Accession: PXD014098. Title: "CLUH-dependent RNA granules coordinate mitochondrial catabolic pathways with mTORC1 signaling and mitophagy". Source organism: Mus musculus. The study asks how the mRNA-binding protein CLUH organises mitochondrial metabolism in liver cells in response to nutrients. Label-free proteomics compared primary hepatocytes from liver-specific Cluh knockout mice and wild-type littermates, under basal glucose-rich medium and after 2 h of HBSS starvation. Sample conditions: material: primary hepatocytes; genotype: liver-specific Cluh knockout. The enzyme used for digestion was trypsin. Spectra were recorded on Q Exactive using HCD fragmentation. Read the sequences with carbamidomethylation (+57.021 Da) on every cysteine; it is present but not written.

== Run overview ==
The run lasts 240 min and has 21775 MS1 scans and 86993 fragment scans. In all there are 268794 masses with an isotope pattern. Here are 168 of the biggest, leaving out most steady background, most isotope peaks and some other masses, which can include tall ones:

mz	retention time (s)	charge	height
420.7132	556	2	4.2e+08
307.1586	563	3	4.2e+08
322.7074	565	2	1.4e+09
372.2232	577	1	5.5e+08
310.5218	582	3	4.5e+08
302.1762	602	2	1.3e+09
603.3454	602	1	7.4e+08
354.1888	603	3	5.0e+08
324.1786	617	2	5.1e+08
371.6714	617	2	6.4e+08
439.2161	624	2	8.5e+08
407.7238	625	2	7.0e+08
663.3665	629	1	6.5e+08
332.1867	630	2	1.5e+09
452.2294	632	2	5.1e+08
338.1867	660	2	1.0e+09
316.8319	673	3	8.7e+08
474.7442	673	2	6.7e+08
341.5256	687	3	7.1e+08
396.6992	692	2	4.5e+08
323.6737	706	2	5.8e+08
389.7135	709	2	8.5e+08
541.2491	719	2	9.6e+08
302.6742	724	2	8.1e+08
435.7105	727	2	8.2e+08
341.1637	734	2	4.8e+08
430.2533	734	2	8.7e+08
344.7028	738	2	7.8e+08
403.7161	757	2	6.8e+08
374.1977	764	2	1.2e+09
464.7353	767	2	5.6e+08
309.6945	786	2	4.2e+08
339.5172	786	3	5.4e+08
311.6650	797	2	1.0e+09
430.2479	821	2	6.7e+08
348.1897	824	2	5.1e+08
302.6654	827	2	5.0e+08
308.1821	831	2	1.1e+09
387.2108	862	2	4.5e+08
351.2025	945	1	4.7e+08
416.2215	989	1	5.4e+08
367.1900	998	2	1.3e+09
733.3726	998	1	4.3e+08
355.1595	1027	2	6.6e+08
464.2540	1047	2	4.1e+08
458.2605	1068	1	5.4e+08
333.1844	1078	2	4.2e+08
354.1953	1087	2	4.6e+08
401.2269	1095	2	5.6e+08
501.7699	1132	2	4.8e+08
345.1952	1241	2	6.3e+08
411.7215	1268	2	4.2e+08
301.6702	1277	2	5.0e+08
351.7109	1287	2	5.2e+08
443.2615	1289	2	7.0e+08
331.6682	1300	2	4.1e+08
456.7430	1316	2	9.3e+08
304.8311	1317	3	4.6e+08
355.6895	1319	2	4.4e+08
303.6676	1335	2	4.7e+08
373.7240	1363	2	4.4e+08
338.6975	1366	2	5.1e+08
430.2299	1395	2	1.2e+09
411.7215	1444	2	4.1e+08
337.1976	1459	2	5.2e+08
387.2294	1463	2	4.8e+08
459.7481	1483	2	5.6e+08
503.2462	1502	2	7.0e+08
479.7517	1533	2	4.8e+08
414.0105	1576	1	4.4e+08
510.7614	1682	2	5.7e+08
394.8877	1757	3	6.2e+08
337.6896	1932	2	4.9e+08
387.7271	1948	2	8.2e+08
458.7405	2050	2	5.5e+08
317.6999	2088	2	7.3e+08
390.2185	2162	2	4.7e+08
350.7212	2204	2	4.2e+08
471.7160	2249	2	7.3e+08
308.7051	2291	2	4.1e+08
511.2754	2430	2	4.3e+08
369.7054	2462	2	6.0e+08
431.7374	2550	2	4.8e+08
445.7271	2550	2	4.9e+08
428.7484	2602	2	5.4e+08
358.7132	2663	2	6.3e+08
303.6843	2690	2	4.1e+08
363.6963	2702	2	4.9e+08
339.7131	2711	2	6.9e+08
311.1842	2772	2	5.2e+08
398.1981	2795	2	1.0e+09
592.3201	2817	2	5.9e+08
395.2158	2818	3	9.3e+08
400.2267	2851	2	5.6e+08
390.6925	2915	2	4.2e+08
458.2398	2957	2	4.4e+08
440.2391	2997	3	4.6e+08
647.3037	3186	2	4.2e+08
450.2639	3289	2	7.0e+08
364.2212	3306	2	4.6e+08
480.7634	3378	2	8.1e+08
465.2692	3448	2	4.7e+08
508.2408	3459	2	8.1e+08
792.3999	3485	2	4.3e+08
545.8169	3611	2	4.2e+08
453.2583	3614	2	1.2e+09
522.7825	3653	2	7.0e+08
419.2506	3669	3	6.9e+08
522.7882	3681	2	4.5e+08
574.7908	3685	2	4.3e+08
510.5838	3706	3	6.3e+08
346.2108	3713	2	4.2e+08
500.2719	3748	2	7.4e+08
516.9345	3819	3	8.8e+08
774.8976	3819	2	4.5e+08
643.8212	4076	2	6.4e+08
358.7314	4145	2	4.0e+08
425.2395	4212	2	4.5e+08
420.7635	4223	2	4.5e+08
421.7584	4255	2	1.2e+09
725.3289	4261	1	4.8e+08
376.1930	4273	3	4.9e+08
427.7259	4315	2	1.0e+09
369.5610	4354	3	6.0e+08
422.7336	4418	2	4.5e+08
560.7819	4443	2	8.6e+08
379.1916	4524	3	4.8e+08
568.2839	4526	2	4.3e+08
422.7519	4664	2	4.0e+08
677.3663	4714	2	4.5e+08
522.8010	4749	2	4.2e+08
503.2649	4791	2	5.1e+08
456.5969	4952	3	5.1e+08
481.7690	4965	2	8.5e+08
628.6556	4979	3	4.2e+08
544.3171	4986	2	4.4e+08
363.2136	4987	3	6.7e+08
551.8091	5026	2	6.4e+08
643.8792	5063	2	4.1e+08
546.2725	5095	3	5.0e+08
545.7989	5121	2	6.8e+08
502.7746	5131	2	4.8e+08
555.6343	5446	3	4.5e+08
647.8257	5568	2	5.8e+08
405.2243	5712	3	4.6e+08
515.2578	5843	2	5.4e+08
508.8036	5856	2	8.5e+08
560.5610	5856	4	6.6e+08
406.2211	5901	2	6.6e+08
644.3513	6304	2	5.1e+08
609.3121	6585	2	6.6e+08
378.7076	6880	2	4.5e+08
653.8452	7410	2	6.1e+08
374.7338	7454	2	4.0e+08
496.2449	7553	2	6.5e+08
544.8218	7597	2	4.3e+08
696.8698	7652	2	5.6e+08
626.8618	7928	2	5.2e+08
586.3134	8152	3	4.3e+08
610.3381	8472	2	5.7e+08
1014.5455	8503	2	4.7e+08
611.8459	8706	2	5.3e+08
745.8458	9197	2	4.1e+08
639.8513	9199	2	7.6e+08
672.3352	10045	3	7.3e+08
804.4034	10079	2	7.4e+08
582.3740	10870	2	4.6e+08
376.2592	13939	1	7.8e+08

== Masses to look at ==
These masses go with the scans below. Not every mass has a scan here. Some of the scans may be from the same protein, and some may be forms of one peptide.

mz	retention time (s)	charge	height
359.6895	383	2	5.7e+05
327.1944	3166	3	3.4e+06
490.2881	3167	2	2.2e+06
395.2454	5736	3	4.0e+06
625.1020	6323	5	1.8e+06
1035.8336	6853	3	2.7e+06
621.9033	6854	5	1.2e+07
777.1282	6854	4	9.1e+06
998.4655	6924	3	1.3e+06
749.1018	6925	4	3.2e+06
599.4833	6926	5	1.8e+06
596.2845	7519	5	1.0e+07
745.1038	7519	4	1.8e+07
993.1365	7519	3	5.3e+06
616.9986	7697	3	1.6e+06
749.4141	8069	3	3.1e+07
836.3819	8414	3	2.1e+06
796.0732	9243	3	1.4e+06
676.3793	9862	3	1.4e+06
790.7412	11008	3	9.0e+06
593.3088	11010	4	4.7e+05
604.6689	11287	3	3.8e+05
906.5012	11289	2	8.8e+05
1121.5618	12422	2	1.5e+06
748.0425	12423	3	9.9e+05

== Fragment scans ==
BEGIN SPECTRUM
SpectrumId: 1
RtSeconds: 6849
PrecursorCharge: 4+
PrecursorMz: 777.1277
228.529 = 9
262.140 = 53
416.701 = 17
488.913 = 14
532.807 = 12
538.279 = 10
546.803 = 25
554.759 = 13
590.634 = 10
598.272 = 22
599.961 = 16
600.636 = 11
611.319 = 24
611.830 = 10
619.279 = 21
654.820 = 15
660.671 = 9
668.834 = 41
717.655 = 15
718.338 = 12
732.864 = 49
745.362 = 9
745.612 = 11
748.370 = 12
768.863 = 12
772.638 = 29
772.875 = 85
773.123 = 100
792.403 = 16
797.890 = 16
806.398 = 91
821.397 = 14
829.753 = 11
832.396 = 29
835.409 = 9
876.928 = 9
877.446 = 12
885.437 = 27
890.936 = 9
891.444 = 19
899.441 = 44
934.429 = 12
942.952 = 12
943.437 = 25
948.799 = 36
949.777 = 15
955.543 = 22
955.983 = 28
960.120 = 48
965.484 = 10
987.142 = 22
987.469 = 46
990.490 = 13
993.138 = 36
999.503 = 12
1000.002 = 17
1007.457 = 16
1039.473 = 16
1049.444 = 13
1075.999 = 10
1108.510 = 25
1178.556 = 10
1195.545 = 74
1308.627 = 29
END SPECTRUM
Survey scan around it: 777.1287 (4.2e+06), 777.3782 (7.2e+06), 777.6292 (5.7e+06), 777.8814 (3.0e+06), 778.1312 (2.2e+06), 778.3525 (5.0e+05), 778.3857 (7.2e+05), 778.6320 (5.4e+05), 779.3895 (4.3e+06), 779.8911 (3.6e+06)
Fragment matches: 262.14: y2, 416.70: y7++, 488.91: b12+++, 538.28: b9-NH3++, 546.80: b9++, 554.76: y9++, 598.27: y10++, 599.96: b14+++, 611.32: b10++, 619.28: y5, 654.82: y11++, 668.83: b11++, 717.66: y17+++, 732.86: b12++, 772.64: p-H2O++++, 772.88: p-NH3++++, 773.12: p-NH3++++ iso1, 797.89: b13-NH3++, 806.40: b13++, 821.40: y13++, 829.75: b20+++, 832.40: y7, 885.44: y14++, 890.94: b14-NH3++, 891.44: b14-NH3++ iso1, 899.44: b14++, 934.43: y15-NH3++, 943.44: y8-H2O, 948.80: b23+++, 955.54: b8, 955.98: b15++, 960.12: y23+++, 987.14: b24+++, 987.47: b24+++ iso1, 990.49: b16-H2O++, 993.14: y24+++, 999.50: b16++, 1000.00: b16++ iso1, 1007.46: y16++, 1076.00: y17++, 1108.51: y9, 1195.55: y10, 1308.63: y11
Proposed sequence: KVSQREQVHEDQFWLSFEGRPMEDK
How sure: confident
From: Ubiquitin-like protein ISG15 (Isg15, Q64339)

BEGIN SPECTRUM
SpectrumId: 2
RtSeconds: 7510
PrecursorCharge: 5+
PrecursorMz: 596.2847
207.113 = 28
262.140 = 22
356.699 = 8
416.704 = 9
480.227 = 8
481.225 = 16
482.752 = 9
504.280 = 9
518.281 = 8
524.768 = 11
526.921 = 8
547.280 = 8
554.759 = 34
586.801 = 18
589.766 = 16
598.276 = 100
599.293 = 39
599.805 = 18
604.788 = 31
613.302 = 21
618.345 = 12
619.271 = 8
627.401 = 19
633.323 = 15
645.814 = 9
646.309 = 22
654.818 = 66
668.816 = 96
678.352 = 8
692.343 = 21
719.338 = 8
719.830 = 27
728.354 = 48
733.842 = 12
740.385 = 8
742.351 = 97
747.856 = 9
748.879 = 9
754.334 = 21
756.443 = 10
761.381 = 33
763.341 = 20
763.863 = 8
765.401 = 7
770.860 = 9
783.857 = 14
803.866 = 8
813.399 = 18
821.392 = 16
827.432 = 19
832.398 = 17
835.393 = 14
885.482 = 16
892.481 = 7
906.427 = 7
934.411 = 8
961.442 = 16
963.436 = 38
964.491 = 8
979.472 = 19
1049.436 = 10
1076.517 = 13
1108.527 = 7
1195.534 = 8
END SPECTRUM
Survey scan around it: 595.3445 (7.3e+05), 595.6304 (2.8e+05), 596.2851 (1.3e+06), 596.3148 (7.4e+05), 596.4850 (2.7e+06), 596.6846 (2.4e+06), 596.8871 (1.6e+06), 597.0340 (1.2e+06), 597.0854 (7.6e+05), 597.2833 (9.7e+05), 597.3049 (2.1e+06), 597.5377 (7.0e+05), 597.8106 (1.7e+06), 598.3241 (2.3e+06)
Relative to scan 1, the neutral mass is about 128.09 Da lighter. Shared peaks include scan 1's y5, y7, y7++, y9++, y10, y10++, y11++ and y13++. Moved by the same mass, divided by the ion's charge: that scan's b8 to 827.43 (b7 here), b9++ to 482.75 (b8++ here), b10++ to 547.28 (b9++ here), b11++ to 604.79 (b10++ here), b12++ to 668.82 (b11++ here).
Fragment matches: 262.14: y2, 416.70: y7++, 481.23: y8++, 482.75: b8++, 547.28: b9++, 554.76: y9++, 589.77: y10-NH3++, 598.28: y10++, 604.79: b10++, 619.27: y5, 645.81: y11-H2O++, 646.31: y11-NH3++, 654.82: y11++, 668.82: b11++, 733.84: b12-NH3++, 742.35: b12++, 747.86: y12++, 821.39: y13++, 827.43: b7, 832.40: y7, 835.39: b13++, 961.44: y8, 964.49: b8, 1076.52: b9-NH3, 1195.53: y10
Proposed sequence: VSQREQVHEDQFWLSFEGRPMEDK
How sure: confident
From: Ubiquitin-like protein ISG15 (Isg15, Q64339)

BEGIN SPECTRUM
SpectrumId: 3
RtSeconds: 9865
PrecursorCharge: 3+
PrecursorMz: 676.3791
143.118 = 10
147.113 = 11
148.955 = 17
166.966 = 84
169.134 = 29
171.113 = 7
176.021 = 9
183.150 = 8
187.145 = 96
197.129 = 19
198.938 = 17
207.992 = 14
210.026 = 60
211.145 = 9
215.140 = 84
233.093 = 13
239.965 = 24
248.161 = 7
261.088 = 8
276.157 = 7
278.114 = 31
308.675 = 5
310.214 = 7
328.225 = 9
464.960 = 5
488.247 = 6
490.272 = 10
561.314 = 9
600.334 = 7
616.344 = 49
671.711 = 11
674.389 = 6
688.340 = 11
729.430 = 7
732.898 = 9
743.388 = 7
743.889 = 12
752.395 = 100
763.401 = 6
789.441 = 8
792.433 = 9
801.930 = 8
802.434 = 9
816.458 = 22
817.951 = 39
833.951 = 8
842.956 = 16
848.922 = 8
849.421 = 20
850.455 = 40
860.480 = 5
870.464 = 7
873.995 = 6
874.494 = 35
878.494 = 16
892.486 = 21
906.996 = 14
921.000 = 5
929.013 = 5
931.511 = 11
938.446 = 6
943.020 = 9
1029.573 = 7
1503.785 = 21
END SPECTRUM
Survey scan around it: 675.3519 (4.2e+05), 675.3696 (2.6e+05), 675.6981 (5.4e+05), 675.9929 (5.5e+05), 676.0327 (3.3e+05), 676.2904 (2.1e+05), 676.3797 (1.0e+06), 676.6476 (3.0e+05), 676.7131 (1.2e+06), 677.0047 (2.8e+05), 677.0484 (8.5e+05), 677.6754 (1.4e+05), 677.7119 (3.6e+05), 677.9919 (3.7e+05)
Fragment matches: 147.11: y1, 183.15: internal LP-CO, 187.15: a2, 197.13: b2-H2O, 211.15: internal LP, 215.14: b2, 308.68: y5++, 310.21: b3-H2O, 328.23: b3, 616.34: y5, 729.43: y6, 743.39: y13-H2O++, 743.89: y13-NH3++, 752.40: y13++, 801.93: y14++, 802.43: y14++ iso1, 816.46: y7, 850.46: y15++, 907.00: y16++, 1029.57: y9, 1503.79: y13
Proposed sequence: TLLPVPTFENVSIPERSK
How sure: confident
From: Large ribosomal subunit protein uL16m (Mrpl16, Q99N93)

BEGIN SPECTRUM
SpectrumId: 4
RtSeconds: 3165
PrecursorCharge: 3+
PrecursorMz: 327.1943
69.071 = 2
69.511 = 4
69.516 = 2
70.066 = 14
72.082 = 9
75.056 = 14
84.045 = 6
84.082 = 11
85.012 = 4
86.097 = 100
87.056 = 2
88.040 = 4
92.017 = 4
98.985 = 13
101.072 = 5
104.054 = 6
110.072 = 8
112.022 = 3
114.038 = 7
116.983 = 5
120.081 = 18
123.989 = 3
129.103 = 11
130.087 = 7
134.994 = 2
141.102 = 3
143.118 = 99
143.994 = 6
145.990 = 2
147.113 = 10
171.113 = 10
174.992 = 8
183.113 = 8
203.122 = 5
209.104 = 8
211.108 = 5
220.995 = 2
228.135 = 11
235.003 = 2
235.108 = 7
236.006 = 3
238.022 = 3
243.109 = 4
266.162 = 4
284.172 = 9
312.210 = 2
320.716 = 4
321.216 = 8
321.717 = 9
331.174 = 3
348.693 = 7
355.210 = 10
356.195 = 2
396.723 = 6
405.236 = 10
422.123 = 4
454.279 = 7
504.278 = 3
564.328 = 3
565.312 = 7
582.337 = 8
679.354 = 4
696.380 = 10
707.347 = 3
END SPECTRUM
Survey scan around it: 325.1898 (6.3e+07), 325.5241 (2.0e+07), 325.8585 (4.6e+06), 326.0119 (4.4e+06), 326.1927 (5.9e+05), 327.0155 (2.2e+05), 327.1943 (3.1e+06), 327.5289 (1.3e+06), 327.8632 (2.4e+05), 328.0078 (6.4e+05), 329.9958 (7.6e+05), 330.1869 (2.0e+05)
Fragment matches: 72.08: immonium V, 84.05: immonium Q-NH3, 84.08: immonium K-NH3, 86.10: immonium L/I, 87.06: immonium N, 101.07: immonium Q, 110.07: immonium H, 129.10: y1-H2O, 130.09: y1-NH3, 143.12: a2, 147.11: y1, 171.11: b2, 209.10: internal AH, 228.14: internal LN, 243.11: internal NQ, 266.16: y2-H2O, 284.17: y2, 348.69: y6++, 355.21: y3, 356.20: internal LNQ, 396.72: y7-NH3++, 405.24: y7++, 454.28: y4, 565.31: y5-NH3, 582.34: y5, 679.35: y6-NH3, 696.38: y6
Proposed sequence: GILNQVAHK
How sure: confident
From: Large ribosomal subunit protein uL16m (Mrpl16, Q99N93)

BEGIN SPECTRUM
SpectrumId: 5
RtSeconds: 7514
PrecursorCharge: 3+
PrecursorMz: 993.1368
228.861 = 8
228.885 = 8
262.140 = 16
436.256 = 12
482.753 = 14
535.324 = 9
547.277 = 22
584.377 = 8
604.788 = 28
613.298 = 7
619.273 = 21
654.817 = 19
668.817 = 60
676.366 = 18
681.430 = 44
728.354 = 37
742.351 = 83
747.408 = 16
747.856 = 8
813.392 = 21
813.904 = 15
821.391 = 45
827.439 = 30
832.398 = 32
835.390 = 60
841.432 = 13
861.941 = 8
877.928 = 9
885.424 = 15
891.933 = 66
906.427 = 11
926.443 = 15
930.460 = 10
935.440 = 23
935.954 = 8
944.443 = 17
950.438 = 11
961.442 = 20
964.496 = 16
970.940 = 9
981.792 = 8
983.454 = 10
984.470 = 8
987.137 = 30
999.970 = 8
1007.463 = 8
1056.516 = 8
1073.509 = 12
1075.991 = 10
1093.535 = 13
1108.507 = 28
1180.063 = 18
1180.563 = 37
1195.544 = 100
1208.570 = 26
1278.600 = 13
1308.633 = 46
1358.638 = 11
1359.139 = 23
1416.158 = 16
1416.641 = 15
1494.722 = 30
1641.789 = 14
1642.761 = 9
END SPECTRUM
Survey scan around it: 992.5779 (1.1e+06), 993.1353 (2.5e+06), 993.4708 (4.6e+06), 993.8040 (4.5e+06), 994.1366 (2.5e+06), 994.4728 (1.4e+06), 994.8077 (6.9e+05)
Same neutral mass as scan 2, in a different charge state and at about the same time. The peaks in common include that scan's y2, y5, y7, y8, y10, y11++, y12++ and y13++.
Fragment matches: 262.14: y2, 482.75: b8++, 547.28: b9++, 604.79: b10++, 619.27: y5, 654.82: y11++, 668.82: b11++, 742.35: b12++, 747.86: y12++, 821.39: y13++, 827.44: b7, 832.40: y7, 835.39: b13++, 885.42: y14++, 891.93: b14++, 926.44: b15-H2O++, 935.44: b15++, 961.44: y8, 964.50: b8, 987.14: p-H2O+++, 999.97: b16-H2O++, 1007.46: y16++, 1073.51: b17++, 1075.99: y17++, 1093.54: b9, 1108.51: y9, 1180.06: b19++, 1180.56: y19-H2O++, 1195.54: y10, 1208.57: b10, 1308.63: y11, 1358.64: b22++, 1359.14: b22++ iso1, 1416.16: b23++, 1494.72: y12, 1641.79: y13
Proposed sequence: VSQREQVHEDQFWLSFEGRPMEDK
How sure: confident
From: Ubiquitin-like protein ISG15 (Isg15, Q64339)

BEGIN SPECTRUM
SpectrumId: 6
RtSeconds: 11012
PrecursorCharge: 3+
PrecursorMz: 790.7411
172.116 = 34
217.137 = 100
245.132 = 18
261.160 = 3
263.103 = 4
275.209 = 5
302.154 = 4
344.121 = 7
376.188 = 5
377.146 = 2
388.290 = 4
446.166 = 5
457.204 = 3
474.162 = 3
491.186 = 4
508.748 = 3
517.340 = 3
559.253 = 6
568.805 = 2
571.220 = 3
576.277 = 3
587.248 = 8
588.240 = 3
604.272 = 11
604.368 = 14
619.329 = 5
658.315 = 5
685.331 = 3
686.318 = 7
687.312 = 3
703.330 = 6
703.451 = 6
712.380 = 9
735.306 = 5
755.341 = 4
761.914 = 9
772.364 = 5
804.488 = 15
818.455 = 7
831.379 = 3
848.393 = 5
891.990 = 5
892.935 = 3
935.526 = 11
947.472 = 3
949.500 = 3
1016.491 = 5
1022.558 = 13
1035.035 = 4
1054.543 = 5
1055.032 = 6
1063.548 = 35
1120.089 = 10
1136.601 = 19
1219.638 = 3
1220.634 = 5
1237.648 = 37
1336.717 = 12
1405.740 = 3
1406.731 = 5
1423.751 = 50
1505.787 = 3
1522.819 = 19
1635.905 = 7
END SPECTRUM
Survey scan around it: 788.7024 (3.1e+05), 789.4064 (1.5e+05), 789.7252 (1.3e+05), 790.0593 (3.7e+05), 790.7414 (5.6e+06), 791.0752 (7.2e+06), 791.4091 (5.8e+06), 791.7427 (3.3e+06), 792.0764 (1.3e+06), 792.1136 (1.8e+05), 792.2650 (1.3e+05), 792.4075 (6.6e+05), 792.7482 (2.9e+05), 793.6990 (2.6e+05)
Fragment matches: 217.14: a2, 245.13: b2, 261.16: internal FL, 263.10: internal DF, 275.21: y2, 302.15: b3, 344.12: internal GGND, 376.19: internal DFL, 377.15: internal NDF, 388.29: y3, 517.34: y4, 568.81: y10++, 571.22: b6-NH3, 604.37: y5, 619.33: y11++, 712.38: y13++, 761.91: y14++, 804.49: y7, 818.46: y15++, 831.38: b8-NH3, 848.39: b8, 891.99: y16++, 935.53: y8, 947.47: b9, 949.50: y17++, 1016.49: b10-H2O, 1022.56: y9, 1035.04: y19++, 1054.54: y20-H2O++, 1055.03: y20-NH3++, 1063.55: y20++, 1120.09: y21++, 1136.60: y10, 1219.64: y11-H2O, 1220.63: y11-NH3, 1237.65: y11, 1336.72: y12, 1405.74: y13-H2O, 1406.73: y13-NH3, 1423.75: y13, 1505.79: y14-NH3, 1522.82: y14, 1635.91: y15
Proposed sequence: MLGGNDFLVSVTNSMTVSELKK
How sure: confident
From: Ubiquitin-like protein ISG15 (Isg15, Q64339)

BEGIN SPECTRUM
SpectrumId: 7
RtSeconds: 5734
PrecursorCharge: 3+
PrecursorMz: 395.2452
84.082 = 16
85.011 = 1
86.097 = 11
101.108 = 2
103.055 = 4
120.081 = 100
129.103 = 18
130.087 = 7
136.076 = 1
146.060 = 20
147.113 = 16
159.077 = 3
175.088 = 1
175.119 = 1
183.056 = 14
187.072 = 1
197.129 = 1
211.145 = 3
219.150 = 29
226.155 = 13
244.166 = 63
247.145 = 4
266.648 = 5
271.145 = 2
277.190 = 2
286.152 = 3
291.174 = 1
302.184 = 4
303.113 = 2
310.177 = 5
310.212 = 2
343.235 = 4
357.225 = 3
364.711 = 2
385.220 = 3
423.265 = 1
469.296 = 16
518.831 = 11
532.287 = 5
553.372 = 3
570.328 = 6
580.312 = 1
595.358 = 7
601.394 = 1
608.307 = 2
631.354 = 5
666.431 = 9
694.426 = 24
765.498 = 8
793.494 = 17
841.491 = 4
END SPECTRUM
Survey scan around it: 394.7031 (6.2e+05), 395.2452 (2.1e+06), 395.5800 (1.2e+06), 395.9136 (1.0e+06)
Fragment matches: 84.08: immonium K-NH3, 86.10: immonium L/I, 101.11: immonium K, 120.08: immonium F, 129.10: y1-H2O, 130.09: y1-NH3, 147.11: y1, 197.13: internal VP, 211.15: internal PL, 219.15: a2, 226.16: y2-H2O, 244.17: y2, 247.15: b2, 266.65: b4++, 277.19: y5++, 286.15: internal ER, 310.21: internal VPL, 343.24: y3, 364.71: b6++, 385.22: internal VER, 469.30: y8++, 518.83: y9++, 532.29: b4, 553.37: y5, 631.35: b5, 841.49: b7
Proposed sequence: FVERVPLVPK
How sure: confident
From: Large ribosomal subunit protein uL16m (Mrpl16, Q99N93)

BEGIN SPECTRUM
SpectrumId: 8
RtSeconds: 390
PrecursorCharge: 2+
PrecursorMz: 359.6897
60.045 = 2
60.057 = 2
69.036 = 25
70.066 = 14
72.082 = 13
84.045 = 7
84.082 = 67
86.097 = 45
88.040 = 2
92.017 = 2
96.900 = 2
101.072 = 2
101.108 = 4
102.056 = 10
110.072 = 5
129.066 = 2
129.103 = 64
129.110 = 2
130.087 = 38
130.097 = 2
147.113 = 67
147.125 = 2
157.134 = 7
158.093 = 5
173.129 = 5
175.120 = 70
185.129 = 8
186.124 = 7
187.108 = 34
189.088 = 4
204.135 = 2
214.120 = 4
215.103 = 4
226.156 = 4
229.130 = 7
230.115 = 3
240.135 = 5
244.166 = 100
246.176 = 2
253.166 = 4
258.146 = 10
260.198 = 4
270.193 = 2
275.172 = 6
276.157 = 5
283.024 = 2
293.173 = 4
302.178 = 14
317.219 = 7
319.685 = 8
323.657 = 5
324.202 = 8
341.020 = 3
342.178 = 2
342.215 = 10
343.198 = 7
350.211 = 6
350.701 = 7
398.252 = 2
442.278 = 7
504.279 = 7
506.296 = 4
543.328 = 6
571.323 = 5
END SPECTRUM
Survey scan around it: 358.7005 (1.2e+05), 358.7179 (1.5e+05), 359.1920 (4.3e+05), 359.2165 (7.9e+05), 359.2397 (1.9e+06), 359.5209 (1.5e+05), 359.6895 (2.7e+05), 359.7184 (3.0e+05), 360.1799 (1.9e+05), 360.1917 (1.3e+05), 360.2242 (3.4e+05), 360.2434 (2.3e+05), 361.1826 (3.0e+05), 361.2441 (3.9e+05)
Fragment matches: nothing assigned
Proposed sequence: no peptide assigned

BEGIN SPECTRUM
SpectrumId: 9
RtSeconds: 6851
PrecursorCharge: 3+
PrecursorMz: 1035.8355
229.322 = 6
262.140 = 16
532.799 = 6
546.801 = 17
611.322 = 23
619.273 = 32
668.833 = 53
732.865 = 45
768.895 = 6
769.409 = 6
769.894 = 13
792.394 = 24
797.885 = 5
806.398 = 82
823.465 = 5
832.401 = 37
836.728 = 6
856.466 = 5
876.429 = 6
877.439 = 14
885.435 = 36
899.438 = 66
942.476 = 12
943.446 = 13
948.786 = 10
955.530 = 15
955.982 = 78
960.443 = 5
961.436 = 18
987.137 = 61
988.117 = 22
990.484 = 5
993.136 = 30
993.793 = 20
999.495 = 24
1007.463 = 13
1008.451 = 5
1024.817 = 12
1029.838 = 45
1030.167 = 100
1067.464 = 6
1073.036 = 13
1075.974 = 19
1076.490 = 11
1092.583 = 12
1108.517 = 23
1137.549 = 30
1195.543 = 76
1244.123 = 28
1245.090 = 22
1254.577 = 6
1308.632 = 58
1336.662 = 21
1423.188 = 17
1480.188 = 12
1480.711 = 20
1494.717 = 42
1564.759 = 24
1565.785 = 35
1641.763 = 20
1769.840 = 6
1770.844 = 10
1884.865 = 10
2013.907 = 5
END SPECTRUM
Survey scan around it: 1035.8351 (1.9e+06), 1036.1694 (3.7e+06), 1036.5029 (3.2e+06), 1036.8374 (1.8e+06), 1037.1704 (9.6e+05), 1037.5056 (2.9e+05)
Same neutral mass as scan 1, at another charge and at about the same time. Recurring here: scan 1's y5, y7, y9, y10, y11, y14++, y16++ and y24+++.
Fragment matches: 262.14: y2, 546.80: b9++, 611.32: b10++, 619.27: y5, 668.83: b11++, 732.87: b12++, 797.89: b13-NH3++, 806.40: b13++, 832.40: y7, 856.47: b7, 876.43: y14-H2O++, 885.44: y14++, 899.44: b14++, 943.45: y8-H2O, 955.53: b8, 955.98: b15++, 961.44: y8, 990.48: b16-H2O++, 993.14: y24+++, 999.50: b16++, 1007.46: y16++, 1029.84: p-H2O+++, 1030.17: p-NH3+++, 1067.46: y17-NH3++, 1073.04: b17++, 1075.97: y17++, 1092.58: b9, 1108.52: y9, 1137.55: b18++, 1195.54: y10, 1244.12: b20++, 1308.63: y11, 1336.66: b11, 1480.19: b24++, 1480.71: y24-NH3++, 1494.72: y12, 1641.76: y13, 1769.84: y14, 1770.84: y14 iso1, 1884.87: y15, 2013.91: y16
Proposed sequence: KVSQREQVHEDQFWLSFEGRPMEDK
How sure: confident
From: Ubiquitin-like protein ISG15 (Isg15, Q64339)

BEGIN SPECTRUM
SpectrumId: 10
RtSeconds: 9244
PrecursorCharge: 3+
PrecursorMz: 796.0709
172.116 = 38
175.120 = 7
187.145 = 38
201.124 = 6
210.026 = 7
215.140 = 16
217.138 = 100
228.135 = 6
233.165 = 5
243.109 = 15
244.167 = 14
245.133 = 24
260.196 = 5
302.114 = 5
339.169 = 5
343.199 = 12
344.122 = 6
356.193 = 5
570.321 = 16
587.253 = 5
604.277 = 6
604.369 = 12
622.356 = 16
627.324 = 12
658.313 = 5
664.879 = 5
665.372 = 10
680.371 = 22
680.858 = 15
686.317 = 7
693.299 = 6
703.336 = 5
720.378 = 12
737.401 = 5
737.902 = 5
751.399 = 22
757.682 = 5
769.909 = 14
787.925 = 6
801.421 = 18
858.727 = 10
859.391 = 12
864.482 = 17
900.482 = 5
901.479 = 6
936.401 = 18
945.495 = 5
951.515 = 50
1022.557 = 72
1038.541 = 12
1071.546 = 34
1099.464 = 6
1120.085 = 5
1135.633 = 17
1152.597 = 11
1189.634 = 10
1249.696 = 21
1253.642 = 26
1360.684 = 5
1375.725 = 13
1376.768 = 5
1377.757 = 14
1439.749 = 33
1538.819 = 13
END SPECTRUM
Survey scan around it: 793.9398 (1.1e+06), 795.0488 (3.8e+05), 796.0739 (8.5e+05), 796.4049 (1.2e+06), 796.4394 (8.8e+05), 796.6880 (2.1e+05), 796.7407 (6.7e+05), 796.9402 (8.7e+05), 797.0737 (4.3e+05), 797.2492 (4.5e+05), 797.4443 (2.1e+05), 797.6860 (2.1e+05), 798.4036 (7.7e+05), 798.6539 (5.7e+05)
Compared with scan 6, the neutral mass is about 15.99 Da heavier. Recurring here: that scan's b2 and y5. Shifted by that mass, divided by the ion's charge: that scan's y8 to 951.52, y9 to 1038.54, y10 to 1152.60, y11 to 1253.64, y11++ to 627.32.
Fragment matches: 217.14: a2, 228.14: internal LGG, 245.13: b2, 344.12: internal GGND, 604.37: y5, 627.32: y11++, 720.38: y13++, 769.91: y14++, 951.52: y8, 1038.54: y9, 1071.55: y20++, 1152.60: y10, 1253.64: y11, 1439.75: y13, 1538.82: y14
Proposed sequence: MLGGNDFLVSVTNSM(ox)TVSELKK
How sure: fairly confident
From: Ubiquitin-like protein ISG15 (Isg15, Q64339)

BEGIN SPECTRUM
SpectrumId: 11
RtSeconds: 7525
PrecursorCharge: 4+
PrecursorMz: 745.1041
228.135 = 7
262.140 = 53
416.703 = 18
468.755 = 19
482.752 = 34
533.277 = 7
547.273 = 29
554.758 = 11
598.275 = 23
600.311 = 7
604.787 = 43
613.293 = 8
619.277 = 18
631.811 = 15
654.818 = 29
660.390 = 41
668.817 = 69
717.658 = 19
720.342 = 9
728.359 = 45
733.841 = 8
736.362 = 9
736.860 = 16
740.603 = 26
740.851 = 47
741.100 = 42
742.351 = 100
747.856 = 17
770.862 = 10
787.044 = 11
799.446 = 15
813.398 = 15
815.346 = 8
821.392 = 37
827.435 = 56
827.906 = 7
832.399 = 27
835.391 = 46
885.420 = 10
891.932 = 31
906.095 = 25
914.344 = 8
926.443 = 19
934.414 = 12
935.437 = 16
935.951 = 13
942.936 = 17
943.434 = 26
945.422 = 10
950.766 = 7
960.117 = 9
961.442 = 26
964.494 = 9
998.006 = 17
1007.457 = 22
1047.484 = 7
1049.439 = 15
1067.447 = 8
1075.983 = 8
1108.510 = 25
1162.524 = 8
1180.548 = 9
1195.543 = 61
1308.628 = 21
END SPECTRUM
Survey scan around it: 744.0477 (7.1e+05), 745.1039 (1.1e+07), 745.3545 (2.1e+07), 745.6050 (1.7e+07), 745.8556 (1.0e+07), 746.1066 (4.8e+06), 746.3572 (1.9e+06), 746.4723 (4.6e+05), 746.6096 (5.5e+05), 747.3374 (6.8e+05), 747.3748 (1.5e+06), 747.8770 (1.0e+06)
Same neutral mass as scan 2, in a different charge state and at about the same time. The peaks in common include scan 2's y7++, y8, y9++, y10, y10++, y11++, y12++ and y13++.
Fragment matches: 228.14: internal QV, 262.14: y2, 416.70: y7++, 482.75: b8++, 547.27: b9++, 554.76: y9++, 598.28: y10++, 600.31: b5, 604.79: b10++, 619.28: y5, 654.82: y11++, 668.82: b11++, 717.66: y17+++, 733.84: b12-NH3++, 740.60: p-H2O++++, 740.85: p-NH3++++, 741.10: p-NH3++++ iso1, 742.35: b12++, 747.86: y12++, 787.04: b19+++, 799.45: a7, 821.39: y13++, 827.44: b7, 832.40: y7, 835.39: b13++, 885.42: y14++, 891.93: b14++, 906.10: b22+++, 926.44: b15-H2O++, 934.41: y15-NH3++, 942.94: y15++, 943.43: y8-H2O, 960.12: y23+++, 961.44: y8, 964.49: b8, 1007.46: y16++, 1075.98: y17++, 1108.51: y9, 1180.55: y19-H2O++, 1195.54: y10, 1308.63: y11
Proposed sequence: VSQREQVHEDQFWLSFEGRPMEDK
How sure: confident
From: Ubiquitin-like protein ISG15 (Isg15, Q64339)

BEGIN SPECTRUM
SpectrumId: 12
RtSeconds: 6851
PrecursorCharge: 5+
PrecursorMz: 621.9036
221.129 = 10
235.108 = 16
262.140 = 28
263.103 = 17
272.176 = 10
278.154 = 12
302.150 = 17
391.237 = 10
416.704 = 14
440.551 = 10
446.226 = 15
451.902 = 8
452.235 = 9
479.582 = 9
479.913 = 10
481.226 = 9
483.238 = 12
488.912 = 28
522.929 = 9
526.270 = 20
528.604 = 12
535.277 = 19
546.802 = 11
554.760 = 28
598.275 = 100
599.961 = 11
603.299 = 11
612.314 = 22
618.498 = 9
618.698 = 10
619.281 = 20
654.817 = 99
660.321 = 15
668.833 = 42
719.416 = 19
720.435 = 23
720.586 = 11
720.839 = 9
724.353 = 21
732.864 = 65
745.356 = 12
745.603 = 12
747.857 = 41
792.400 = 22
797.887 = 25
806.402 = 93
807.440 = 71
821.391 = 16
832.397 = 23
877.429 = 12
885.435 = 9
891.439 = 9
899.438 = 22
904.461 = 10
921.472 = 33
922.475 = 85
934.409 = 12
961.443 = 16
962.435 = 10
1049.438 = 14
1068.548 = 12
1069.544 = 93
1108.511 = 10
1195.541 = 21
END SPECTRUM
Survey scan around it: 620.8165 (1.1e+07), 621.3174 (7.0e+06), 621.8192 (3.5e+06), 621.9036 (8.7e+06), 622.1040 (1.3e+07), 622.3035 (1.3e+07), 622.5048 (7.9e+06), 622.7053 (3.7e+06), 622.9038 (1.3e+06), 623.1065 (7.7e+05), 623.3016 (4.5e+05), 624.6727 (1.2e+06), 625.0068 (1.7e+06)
Same neutral mass as scan 1, in a different charge state and at about the same time. The peaks in common include scan 1's y7, y7++, y9, y9++, y10, y10++, y11++ and y13++.
Fragment matches: 235.11: internal SF, 262.14: y2, 416.70: y7++, 446.23: b11+++, 481.23: y8++, 488.91: b12+++, 546.80: b9++, 554.76: y9++, 598.28: y10++, 599.96: b14+++, 618.50: p-NH3^5, 618.70: p-NH3^5 iso1, 619.28: y5, 654.82: y11++, 660.32: b11-NH3++, 668.83: b11++, 724.35: b12-NH3++, 732.86: b12++, 747.86: y12++, 797.89: b13-NH3++, 806.40: b13++, 821.39: y13++, 832.40: y7, 899.44: b14++, 961.44: y8, 1108.51: y9, 1195.54: y10
Proposed sequence: KVSQREQVHEDQFWLSFEGRPMEDK
How sure: fairly confident
From: Ubiquitin-like protein ISG15 (Isg15, Q64339)
Likely interfering peptide: ATFDSGTGLLMK, charge 2, m/z 620.82; its peaks: 278.15: y2, 391.24: y3, 719.42: y7, 921.47: y9, 1068.55: y10

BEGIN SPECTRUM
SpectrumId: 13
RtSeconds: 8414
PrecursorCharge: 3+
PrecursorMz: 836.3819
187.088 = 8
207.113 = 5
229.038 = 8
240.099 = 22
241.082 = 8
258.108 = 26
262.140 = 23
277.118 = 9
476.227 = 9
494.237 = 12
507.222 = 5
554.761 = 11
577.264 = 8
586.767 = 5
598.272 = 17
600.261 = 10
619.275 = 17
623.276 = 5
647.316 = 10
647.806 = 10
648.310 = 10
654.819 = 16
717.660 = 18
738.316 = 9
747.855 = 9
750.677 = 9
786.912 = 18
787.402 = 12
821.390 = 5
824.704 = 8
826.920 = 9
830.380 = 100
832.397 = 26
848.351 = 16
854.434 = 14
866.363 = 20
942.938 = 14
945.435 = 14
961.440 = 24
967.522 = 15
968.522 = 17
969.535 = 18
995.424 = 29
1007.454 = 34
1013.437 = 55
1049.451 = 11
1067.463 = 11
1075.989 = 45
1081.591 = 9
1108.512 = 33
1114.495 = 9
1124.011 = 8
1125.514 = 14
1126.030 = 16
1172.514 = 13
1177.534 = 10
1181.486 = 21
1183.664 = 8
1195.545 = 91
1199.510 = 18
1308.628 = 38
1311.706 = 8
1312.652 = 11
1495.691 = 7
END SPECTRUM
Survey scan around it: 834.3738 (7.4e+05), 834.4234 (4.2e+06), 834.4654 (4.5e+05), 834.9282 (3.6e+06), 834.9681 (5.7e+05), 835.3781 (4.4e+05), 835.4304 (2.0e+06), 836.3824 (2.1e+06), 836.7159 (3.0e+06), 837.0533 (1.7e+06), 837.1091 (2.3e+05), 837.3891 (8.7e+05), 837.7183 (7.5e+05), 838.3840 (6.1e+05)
Compared with scan 2, this peptide measures about 470.26 Da lighter. Recurring here: scan 2's y7, y8, y9++, y10, y10++, y11++, y12++ and y13++. Shifted by that mass, divided by the ion's charge: scan 2's b8 to 494.24 (b4 here), b12++ to 507.22 (b8++ here), b13++ to 600.26 (b9++ here).
Fragment matches: 187.09: y3-H2O++, 240.10: b2-H2O, 241.08: b2-NH3, 258.11: b2, 262.14: y2, 277.12: internal FE, 476.23: b4-H2O, 494.24: b4, 507.22: b8++, 554.76: y9++, 598.27: y10++, 600.26: b9++, 619.28: y5, 623.28: b5, 654.82: y11++, 717.66: y17+++, 738.32: b6, 747.86: y12++, 750.68: y18+++, 821.39: y13++, 830.38: p-H2O+++, 832.40: y7, 848.35: b7-H2O, 866.36: b7, 942.94: y15++, 961.44: y8, 995.42: b8-H2O, 1007.45: y16++, 1013.44: b8, 1067.46: y17-NH3++, 1075.99: y17++, 1108.51: y9, 1114.50: b18-H2O++, 1125.51: y18++, 1172.51: b19-NH3++, 1177.53: y10-H2O, 1181.49: b9-H2O, 1195.55: y10, 1199.51: b9, 1308.63: y11
Proposed sequence: EQVHEDQFWLSFEGRPMEDK
How sure: confident
From: Ubiquitin-like protein ISG15 (Isg15, Q64339)

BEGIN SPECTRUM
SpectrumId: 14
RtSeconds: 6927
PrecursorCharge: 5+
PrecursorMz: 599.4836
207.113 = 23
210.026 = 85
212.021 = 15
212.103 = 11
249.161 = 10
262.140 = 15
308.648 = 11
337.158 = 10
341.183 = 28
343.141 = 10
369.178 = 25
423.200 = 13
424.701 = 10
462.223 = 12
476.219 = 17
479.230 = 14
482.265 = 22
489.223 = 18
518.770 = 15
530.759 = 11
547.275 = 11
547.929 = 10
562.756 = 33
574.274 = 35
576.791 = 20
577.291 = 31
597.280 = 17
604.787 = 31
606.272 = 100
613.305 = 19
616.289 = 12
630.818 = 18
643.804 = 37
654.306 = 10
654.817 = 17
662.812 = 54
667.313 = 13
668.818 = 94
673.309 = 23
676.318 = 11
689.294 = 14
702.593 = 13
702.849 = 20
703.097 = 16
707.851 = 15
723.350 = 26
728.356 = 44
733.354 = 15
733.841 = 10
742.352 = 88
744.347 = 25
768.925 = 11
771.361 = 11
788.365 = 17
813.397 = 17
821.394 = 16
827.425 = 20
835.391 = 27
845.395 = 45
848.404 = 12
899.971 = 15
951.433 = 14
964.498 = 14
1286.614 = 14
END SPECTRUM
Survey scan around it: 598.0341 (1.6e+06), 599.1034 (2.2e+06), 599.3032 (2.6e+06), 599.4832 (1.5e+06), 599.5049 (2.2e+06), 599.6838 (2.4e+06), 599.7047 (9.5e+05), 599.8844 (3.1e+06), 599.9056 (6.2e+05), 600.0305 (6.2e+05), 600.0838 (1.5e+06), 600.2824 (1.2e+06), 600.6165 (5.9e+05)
Against scan 5, the neutral mass is about 15.99 Da heavier. Recurring here: scan 5's b8, b9++, b10++, b11++, b12++, b13++ and y2. Moved by the same mass, divided by the ion's charge: that scan's y11++ to 662.81.
Fragment matches: 262.14: y2, 424.70: y7++, 489.22: y8++, 530.76: y9-CH4SO++, 547.28: b9++, 562.76: y9++, 574.27: y10-CH4SO++, 604.79: b10++, 606.27: y10++, 630.82: y11-CH4SO++, 654.31: y11-NH3++, 662.81: y11++, 668.82: b11++, 733.84: b12-NH3++, 742.35: b12++, 835.39: b13++, 964.50: b8
Proposed sequence: VSQREQVHEDQFWLSFEGRPM(ox)EDK
How sure: confident
From: Ubiquitin-like protein ISG15 (Isg15, Q64339)

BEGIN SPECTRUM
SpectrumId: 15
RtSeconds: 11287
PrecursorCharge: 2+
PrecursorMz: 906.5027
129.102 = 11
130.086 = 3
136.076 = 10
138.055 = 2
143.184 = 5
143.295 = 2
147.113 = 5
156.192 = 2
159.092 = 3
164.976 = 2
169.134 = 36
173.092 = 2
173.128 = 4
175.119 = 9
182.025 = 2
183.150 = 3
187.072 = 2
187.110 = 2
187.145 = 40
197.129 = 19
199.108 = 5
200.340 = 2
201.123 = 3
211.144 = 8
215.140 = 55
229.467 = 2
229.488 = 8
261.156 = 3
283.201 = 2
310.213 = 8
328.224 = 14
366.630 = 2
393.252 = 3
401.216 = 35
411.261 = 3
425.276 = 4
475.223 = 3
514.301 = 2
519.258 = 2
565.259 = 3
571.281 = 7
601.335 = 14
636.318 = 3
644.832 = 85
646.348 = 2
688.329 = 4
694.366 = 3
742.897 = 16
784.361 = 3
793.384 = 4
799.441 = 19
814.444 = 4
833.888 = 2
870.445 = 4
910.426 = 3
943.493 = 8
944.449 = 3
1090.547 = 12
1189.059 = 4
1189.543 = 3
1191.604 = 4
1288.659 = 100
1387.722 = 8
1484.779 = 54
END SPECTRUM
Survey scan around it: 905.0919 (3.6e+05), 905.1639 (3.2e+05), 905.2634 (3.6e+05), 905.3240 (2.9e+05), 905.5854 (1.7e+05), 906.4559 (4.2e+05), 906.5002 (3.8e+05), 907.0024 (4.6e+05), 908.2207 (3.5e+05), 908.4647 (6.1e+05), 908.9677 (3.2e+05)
Against scan 3, the neutral mass is about 215.12 Da lighter. Shared peaks include scan 3's b2 and b3. Shifted by that mass: scan 3's y5 to 401.22 (y3 here), y6 to 514.30 (y4 here), y7 to 601.34 (y5 here), y9 to 814.44 (y7 here), y13 to 1288.66 (y11 here).
Fragment matches: 173.13: internal SI-CO, 175.12: y1, 183.15: internal LP-CO, 187.11: internal VS, 187.15: a2, 197.13: b2-H2O, 199.11: internal PT, 201.12: internal SI, 211.14: internal LP, 215.14: b2, 310.21: b3-H2O, 328.22: b3, 401.22: y3, 425.28: b4, 475.22: internal PTFE, 514.30: y4, 601.34: y5, 636.32: y11-NH3++, 644.83: y11++, 688.33: internal PTFENV, 694.37: y12++, 742.90: y13++, 799.44: y14++, 814.44: y7, 943.49: y8, 1090.55: y9, 1191.60: y10, 1288.66: y11, 1387.72: y12, 1484.78: y13
Proposed sequence: TLLPVPTFENVSIPER
How sure: confident
From: Large ribosomal subunit protein uL16m (Mrpl16, Q99N93)

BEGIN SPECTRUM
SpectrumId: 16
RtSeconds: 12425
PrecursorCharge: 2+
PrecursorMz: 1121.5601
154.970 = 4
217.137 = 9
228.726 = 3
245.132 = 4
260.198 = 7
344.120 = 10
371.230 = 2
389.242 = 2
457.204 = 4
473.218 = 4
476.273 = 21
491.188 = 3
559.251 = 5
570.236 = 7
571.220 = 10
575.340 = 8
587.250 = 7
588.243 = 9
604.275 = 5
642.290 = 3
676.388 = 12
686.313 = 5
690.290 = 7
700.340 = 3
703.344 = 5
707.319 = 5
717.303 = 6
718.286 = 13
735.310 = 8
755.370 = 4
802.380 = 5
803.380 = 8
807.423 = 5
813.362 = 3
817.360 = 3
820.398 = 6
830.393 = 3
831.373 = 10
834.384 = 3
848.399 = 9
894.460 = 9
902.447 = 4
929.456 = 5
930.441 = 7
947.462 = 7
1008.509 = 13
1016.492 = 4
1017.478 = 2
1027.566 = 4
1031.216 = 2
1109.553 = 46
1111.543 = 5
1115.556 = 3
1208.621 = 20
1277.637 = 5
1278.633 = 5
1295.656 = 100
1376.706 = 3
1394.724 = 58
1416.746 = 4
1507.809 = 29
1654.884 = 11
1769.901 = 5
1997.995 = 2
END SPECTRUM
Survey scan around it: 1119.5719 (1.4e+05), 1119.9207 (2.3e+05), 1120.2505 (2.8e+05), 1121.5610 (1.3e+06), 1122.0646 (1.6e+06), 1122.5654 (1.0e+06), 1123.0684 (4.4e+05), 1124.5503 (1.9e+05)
Relative to scan 6, this peptide measures about 128.10 Da lighter. Recurring here: scan 6's b2, b8 and b9. Shifted by that mass: scan 6's y3 to 260.20 (y2 here), y4 to 389.24 (y3 here), y5 to 476.27 (y4 here), y7 to 676.39 (y6 here), y8 to 807.42 (y7 here).
Fragment matches: 217.14: a2, 245.13: b2, 260.20: y2, 344.12: internal GGND, 371.23: y3-H2O, 389.24: y3, 473.22: b5, 476.27: y4, 570.24: b6-H2O, 571.22: b6-NH3, 575.34: y5, 588.24: b6, 676.39: y6, 707.32: a7, 717.30: b7-H2O, 718.29: b7-NH3, 735.31: b7, 807.42: y7, 820.40: a8, 830.39: b8-H2O, 831.37: b8-NH3, 848.40: b8, 894.46: y8, 929.46: b9-H2O, 930.44: b9-NH3, 947.46: b9, 1008.51: y9, 1016.49: b10-H2O, 1017.48: b10-NH3, 1109.55: y10, 1115.56: b11-H2O, 1208.62: y11, 1277.64: y12-H2O, 1278.63: y12-NH3, 1295.66: y12, 1376.71: y13-H2O, 1394.72: y13, 1507.81: y14, 1654.88: y15, 1769.90: y16, 1998.00: y19
Proposed sequence: MLGGNDFLVSVTNSMTVSELK
How sure: confident
From: Ubiquitin-like protein ISG15 (Isg15, Q64339)

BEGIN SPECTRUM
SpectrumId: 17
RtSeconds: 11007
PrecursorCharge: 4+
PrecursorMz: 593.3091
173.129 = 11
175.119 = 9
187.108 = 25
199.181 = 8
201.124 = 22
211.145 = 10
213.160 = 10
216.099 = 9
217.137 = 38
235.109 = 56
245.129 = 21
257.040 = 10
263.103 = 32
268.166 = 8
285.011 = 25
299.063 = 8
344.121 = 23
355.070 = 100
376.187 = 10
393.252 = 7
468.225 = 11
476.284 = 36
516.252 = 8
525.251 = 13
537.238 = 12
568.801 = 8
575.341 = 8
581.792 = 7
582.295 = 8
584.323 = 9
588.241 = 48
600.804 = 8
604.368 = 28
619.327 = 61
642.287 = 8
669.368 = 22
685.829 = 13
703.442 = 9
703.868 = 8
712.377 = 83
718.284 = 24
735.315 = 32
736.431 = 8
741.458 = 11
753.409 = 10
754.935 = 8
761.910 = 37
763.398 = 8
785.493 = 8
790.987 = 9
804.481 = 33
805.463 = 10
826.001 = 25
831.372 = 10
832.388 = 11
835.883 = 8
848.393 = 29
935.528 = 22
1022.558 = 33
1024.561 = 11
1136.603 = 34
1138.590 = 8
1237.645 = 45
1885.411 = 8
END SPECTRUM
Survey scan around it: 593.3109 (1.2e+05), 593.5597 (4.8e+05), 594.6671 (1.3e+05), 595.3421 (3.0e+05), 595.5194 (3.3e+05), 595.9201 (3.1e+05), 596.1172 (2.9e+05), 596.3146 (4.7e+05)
The same neutral mass as scan 6, in a different charge state and at about the same time. Recurring here: scan 6's y8, y9, y10, y10++, y11, y11++, y13++ and y14++.
Fragment matches: 173.13: internal VT-CO, 187.11: internal VS, 201.12: internal VT, 213.16: internal LV, 216.10: internal TN, 217.14: a2, 235.11: internal DF-CO, 245.13: b2, 263.10: internal DF, 344.12: internal GGND, 376.19: internal DFL, 568.80: y10++, 588.24: b6, 604.37: y5, 619.33: y11++, 703.44: y6, 703.87: y13-NH3++, 712.38: y13++, 718.28: b7-NH3, 735.32: b7, 753.41: y14-NH3++, 761.91: y14++, 804.48: y7, 831.37: b8-NH3, 848.39: b8, 935.53: y8, 1022.56: y9, 1136.60: y10, 1237.65: y11
Proposed sequence: MLGGNDFLVSVTNSMTVSELKK
How sure: confident
From: Ubiquitin-like protein ISG15 (Isg15, Q64339)

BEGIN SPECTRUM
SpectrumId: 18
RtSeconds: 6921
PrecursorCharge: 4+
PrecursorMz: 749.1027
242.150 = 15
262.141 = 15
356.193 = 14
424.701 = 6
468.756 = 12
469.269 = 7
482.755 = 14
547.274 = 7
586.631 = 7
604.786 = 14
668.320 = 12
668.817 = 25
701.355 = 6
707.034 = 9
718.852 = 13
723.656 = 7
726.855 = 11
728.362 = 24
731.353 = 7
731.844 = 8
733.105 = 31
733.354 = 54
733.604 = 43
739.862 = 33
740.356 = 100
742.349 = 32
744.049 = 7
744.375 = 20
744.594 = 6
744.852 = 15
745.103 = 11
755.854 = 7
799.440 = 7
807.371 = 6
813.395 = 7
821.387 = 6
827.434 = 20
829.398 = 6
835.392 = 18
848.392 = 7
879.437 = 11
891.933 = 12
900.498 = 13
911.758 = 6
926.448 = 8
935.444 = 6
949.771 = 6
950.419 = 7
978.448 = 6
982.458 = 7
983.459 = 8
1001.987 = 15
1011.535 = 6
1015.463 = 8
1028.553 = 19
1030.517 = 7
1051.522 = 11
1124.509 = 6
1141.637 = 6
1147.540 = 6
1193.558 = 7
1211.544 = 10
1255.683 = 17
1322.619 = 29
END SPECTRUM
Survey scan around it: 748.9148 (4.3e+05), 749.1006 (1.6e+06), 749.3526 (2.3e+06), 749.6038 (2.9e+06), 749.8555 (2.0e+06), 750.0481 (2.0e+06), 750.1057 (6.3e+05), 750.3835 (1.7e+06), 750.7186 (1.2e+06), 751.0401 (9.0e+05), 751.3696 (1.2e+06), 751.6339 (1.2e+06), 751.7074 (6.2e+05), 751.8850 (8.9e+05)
The same neutral mass as scan 14, in a different charge state and at about the same time. Shared peaks include that scan's b9++, b10++, b11++, b12++, b13++, y2 and y7++.
Fragment matches: 262.14: y2, 424.70: y7++, 482.76: b8++, 547.27: b9++, 604.79: b10++, 668.82: b11++, 728.36: b6, 733.11: p-CH4SO++++, 733.35: b12-H2O++, 742.35: b12++, 744.59: p-H2O++++, 744.85: p-NH3++++, 745.10: p-NH3++++ iso1, 755.85: y12++, 799.44: a7, 827.43: b7, 829.40: y13++, 835.39: b13++, 848.39: y7, 891.93: b14++, 926.45: b15-H2O++, 935.44: b15++, 949.77: b23+++, 983.46: y16-CH4SO++, 1015.46: y16++, 1124.51: y9, 1147.54: y10-CH4SO, 1211.54: y10
Proposed sequence: VSQREQVHEDQFWLSFEGRPM(ox)EDK
How sure: confident
From: Ubiquitin-like protein ISG15 (Isg15, Q64339)

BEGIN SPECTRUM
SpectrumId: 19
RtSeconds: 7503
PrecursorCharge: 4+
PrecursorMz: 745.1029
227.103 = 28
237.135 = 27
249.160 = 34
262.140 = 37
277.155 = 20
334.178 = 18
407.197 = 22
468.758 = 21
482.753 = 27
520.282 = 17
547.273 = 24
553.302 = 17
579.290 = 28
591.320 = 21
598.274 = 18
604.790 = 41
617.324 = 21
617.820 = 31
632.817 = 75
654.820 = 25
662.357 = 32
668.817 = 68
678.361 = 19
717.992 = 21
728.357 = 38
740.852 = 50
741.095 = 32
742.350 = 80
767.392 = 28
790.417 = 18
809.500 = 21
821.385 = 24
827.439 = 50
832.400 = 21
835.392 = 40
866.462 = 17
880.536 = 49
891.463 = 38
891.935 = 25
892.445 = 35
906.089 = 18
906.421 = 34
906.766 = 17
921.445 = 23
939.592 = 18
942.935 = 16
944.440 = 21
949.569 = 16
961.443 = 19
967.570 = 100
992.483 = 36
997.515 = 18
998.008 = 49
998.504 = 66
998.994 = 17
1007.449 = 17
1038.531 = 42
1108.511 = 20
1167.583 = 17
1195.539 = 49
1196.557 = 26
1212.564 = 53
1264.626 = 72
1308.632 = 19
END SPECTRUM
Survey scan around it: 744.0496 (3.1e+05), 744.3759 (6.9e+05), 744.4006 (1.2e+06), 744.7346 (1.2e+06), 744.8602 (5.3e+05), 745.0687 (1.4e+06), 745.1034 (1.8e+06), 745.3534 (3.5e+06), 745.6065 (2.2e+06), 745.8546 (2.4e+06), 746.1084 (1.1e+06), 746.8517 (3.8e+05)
Same neutral mass as scan 2, at another charge and at about the same time. Recurring here: scan 2's b13++, y2, y7, y8, y10, y10++, y11++ and y13++.
Fragment matches: 262.14: y2, 482.75: b8++, 547.27: b9++, 598.27: y10++, 604.79: b10++, 654.82: y11++, 668.82: b11++, 740.85: p-NH3++++, 742.35: b12++, 821.39: y13++, 827.44: b7, 832.40: y7, 835.39: b13++, 891.94: b14++, 892.45: b14++ iso1, 906.09: b22+++, 906.42: b22+++ iso1, 942.94: y15++, 944.44: b23+++, 961.44: y8, 1007.45: y16++, 1108.51: y9, 1195.54: y10, 1308.63: y11
Proposed sequence: VSQREQVHEDQFWLSFEGRPMEDK
How sure: confident
From: Ubiquitin-like protein ISG15 (Isg15, Q64339)

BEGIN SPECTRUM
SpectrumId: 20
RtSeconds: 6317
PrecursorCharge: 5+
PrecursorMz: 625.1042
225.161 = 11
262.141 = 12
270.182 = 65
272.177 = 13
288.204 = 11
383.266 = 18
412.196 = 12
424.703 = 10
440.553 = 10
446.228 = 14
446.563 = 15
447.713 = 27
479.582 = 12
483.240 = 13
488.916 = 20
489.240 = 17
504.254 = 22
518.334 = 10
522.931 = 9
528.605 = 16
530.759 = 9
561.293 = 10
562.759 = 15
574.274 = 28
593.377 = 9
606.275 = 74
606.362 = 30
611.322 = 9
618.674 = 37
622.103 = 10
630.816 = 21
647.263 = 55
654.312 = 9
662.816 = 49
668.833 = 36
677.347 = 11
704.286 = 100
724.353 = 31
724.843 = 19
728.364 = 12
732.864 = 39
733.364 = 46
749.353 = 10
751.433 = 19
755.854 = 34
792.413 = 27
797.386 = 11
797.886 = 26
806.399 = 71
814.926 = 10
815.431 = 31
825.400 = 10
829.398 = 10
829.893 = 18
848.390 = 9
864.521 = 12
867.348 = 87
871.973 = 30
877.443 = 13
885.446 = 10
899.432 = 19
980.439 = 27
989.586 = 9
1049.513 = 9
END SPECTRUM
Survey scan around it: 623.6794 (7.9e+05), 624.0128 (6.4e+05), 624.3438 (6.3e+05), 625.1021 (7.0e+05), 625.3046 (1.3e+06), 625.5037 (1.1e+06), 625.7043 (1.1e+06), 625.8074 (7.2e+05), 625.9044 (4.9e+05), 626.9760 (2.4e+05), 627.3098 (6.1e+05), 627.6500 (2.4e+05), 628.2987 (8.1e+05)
Relative to scan 9, this peptide measures about 16.00 Da heavier. Recurring here: that scan's b10++, b11++, b12++, b13++, b14++ and y2. Shifted by that mass: scan 9's y7 to 848.39.
Fragment matches: 262.14: y2, 424.70: y7++, 446.23: b11+++, 446.56: b11+++ iso1, 488.92: b12+++, 530.76: y9-CH4SO++, 562.76: y9++, 574.27: y10-CH4SO++, 606.28: y10++, 611.32: b10++, 630.82: y11-CH4SO++, 654.31: y11-NH3++, 662.82: y11++, 668.83: b11++, 724.35: b12-NH3++, 732.86: b12++, 733.36: b12++ iso1, 755.85: y12++, 797.39: b13-H2O++, 797.89: b13-NH3++, 806.40: b13++, 829.40: y13++, 829.89: y13++ iso1, 848.39: y7, 899.43: b14++
Proposed sequence: KVSQREQVHEDQFWLSFEGRPM(ox)EDK
How sure: fairly confident
From: Ubiquitin-like protein ISG15 (Isg15, Q64339)

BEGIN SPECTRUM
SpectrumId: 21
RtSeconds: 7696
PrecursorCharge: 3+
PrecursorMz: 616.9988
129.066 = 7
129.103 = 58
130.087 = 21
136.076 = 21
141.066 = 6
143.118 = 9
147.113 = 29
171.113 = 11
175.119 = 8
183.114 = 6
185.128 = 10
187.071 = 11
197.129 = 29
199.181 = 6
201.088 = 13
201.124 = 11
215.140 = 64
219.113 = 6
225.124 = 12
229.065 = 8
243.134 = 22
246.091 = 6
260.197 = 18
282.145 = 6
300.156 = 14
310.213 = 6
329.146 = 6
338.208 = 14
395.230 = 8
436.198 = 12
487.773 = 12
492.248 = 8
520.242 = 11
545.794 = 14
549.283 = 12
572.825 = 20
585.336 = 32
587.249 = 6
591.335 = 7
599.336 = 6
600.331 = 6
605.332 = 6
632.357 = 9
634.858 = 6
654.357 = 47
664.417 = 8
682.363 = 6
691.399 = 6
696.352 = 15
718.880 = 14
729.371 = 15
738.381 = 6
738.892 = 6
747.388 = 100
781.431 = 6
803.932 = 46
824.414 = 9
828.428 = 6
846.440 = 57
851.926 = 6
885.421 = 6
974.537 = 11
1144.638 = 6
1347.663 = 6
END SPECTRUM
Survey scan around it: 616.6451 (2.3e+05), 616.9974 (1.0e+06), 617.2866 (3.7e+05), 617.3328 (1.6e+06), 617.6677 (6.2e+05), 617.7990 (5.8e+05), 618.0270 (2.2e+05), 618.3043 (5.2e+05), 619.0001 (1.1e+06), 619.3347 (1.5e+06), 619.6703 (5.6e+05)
Fragment matches: 129.10: y1-H2O, 130.09: y1-NH3, 136.08: immonium Y, 143.12: internal LG-CO, 147.11: y1, 171.11: internal LG, 183.11: internal TV-H2O, 187.07: internal GE, 201.12: internal TV, 215.14: a2, 225.12: b2-H2O, 243.13: b2, 260.20: y2, 282.15: internal LGE-H2O, 300.16: internal LGE, 338.21: b3-H2O, 395.23: b4-H2O, 487.77: y8++, 572.83: y10++, 587.25: internal PQ(deam)CTV, 654.36: y11++, 718.88: y12++, 738.38: y13-H2O++, 747.39: y13++, 803.93: y14++, 828.43: y7-H2O, 846.44: y7, 974.54: y8, 1144.64: y10
Proposed sequence: ELLGEYGLKPQ(deam)CTVIK
How sure: fairly confident
From: Ubiquitin-like protein ISG15 (Isg15, Q64339)

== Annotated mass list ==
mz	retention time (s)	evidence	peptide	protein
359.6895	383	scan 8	unknown	-
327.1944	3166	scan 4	GILNQVAHK	Mrpl16
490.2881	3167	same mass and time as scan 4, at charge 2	GILNQVAHK	Mrpl16
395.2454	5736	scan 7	FVERVPLVPK	Mrpl16
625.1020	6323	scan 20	KVSQREQVHEDQFWLSFEGRPM(ox)EDK	Isg15
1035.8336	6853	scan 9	KVSQREQVHEDQFWLSFEGRPMEDK	Isg15
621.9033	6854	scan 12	KVSQREQVHEDQFWLSFEGRPMEDK	Isg15
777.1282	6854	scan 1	KVSQREQVHEDQFWLSFEGRPMEDK	Isg15
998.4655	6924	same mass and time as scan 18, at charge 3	VSQREQVHEDQFWLSFEGRPM(ox)EDK	Isg15
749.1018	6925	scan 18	VSQREQVHEDQFWLSFEGRPM(ox)EDK	Isg15
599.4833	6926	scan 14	VSQREQVHEDQFWLSFEGRPM(ox)EDK	Isg15
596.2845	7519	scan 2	VSQREQVHEDQFWLSFEGRPMEDK	Isg15
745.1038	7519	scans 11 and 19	VSQREQVHEDQFWLSFEGRPMEDK	Isg15
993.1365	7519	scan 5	VSQREQVHEDQFWLSFEGRPMEDK	Isg15
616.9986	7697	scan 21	ELLGEYGLKPQ(deam)CTVIK	Isg15
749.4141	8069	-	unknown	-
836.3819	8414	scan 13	EQVHEDQFWLSFEGRPMEDK	Isg15
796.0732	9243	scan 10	MLGGNDFLVSVTNSM(ox)TVSELKK	Isg15
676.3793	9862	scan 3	TLLPVPTFENVSIPERSK	Mrpl16
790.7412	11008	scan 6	MLGGNDFLVSVTNSMTVSELKK	Isg15
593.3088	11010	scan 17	MLGGNDFLVSVTNSMTVSELKK	Isg15
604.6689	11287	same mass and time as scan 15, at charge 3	TLLPVPTFENVSIPER	Mrpl16
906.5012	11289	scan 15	TLLPVPTFENVSIPER	Mrpl16
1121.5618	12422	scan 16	MLGGNDFLVSVTNSMTVSELK	Isg15
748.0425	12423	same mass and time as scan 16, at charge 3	MLGGNDFLVSVTNSMTVSELK	Isg15

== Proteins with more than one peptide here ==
- Scans 1, 2, 5, 6, 9, 10, 11, 12, 13, 14, 16, 17, 18, 19, 20 and 21: 6 peptides of Ubiquitin-like protein ISG15 (Isg15, Q64339). These scans cover residues 9-30 and 108-148 of its 161 residues.
- Scans 3, 4, 7 and 15: 4 peptides of Large ribosomal subunit protein uL16m (Mrpl16, Q99N93). These scans cover residues 32-49, 52-61 and 174-182 of its 251 residues.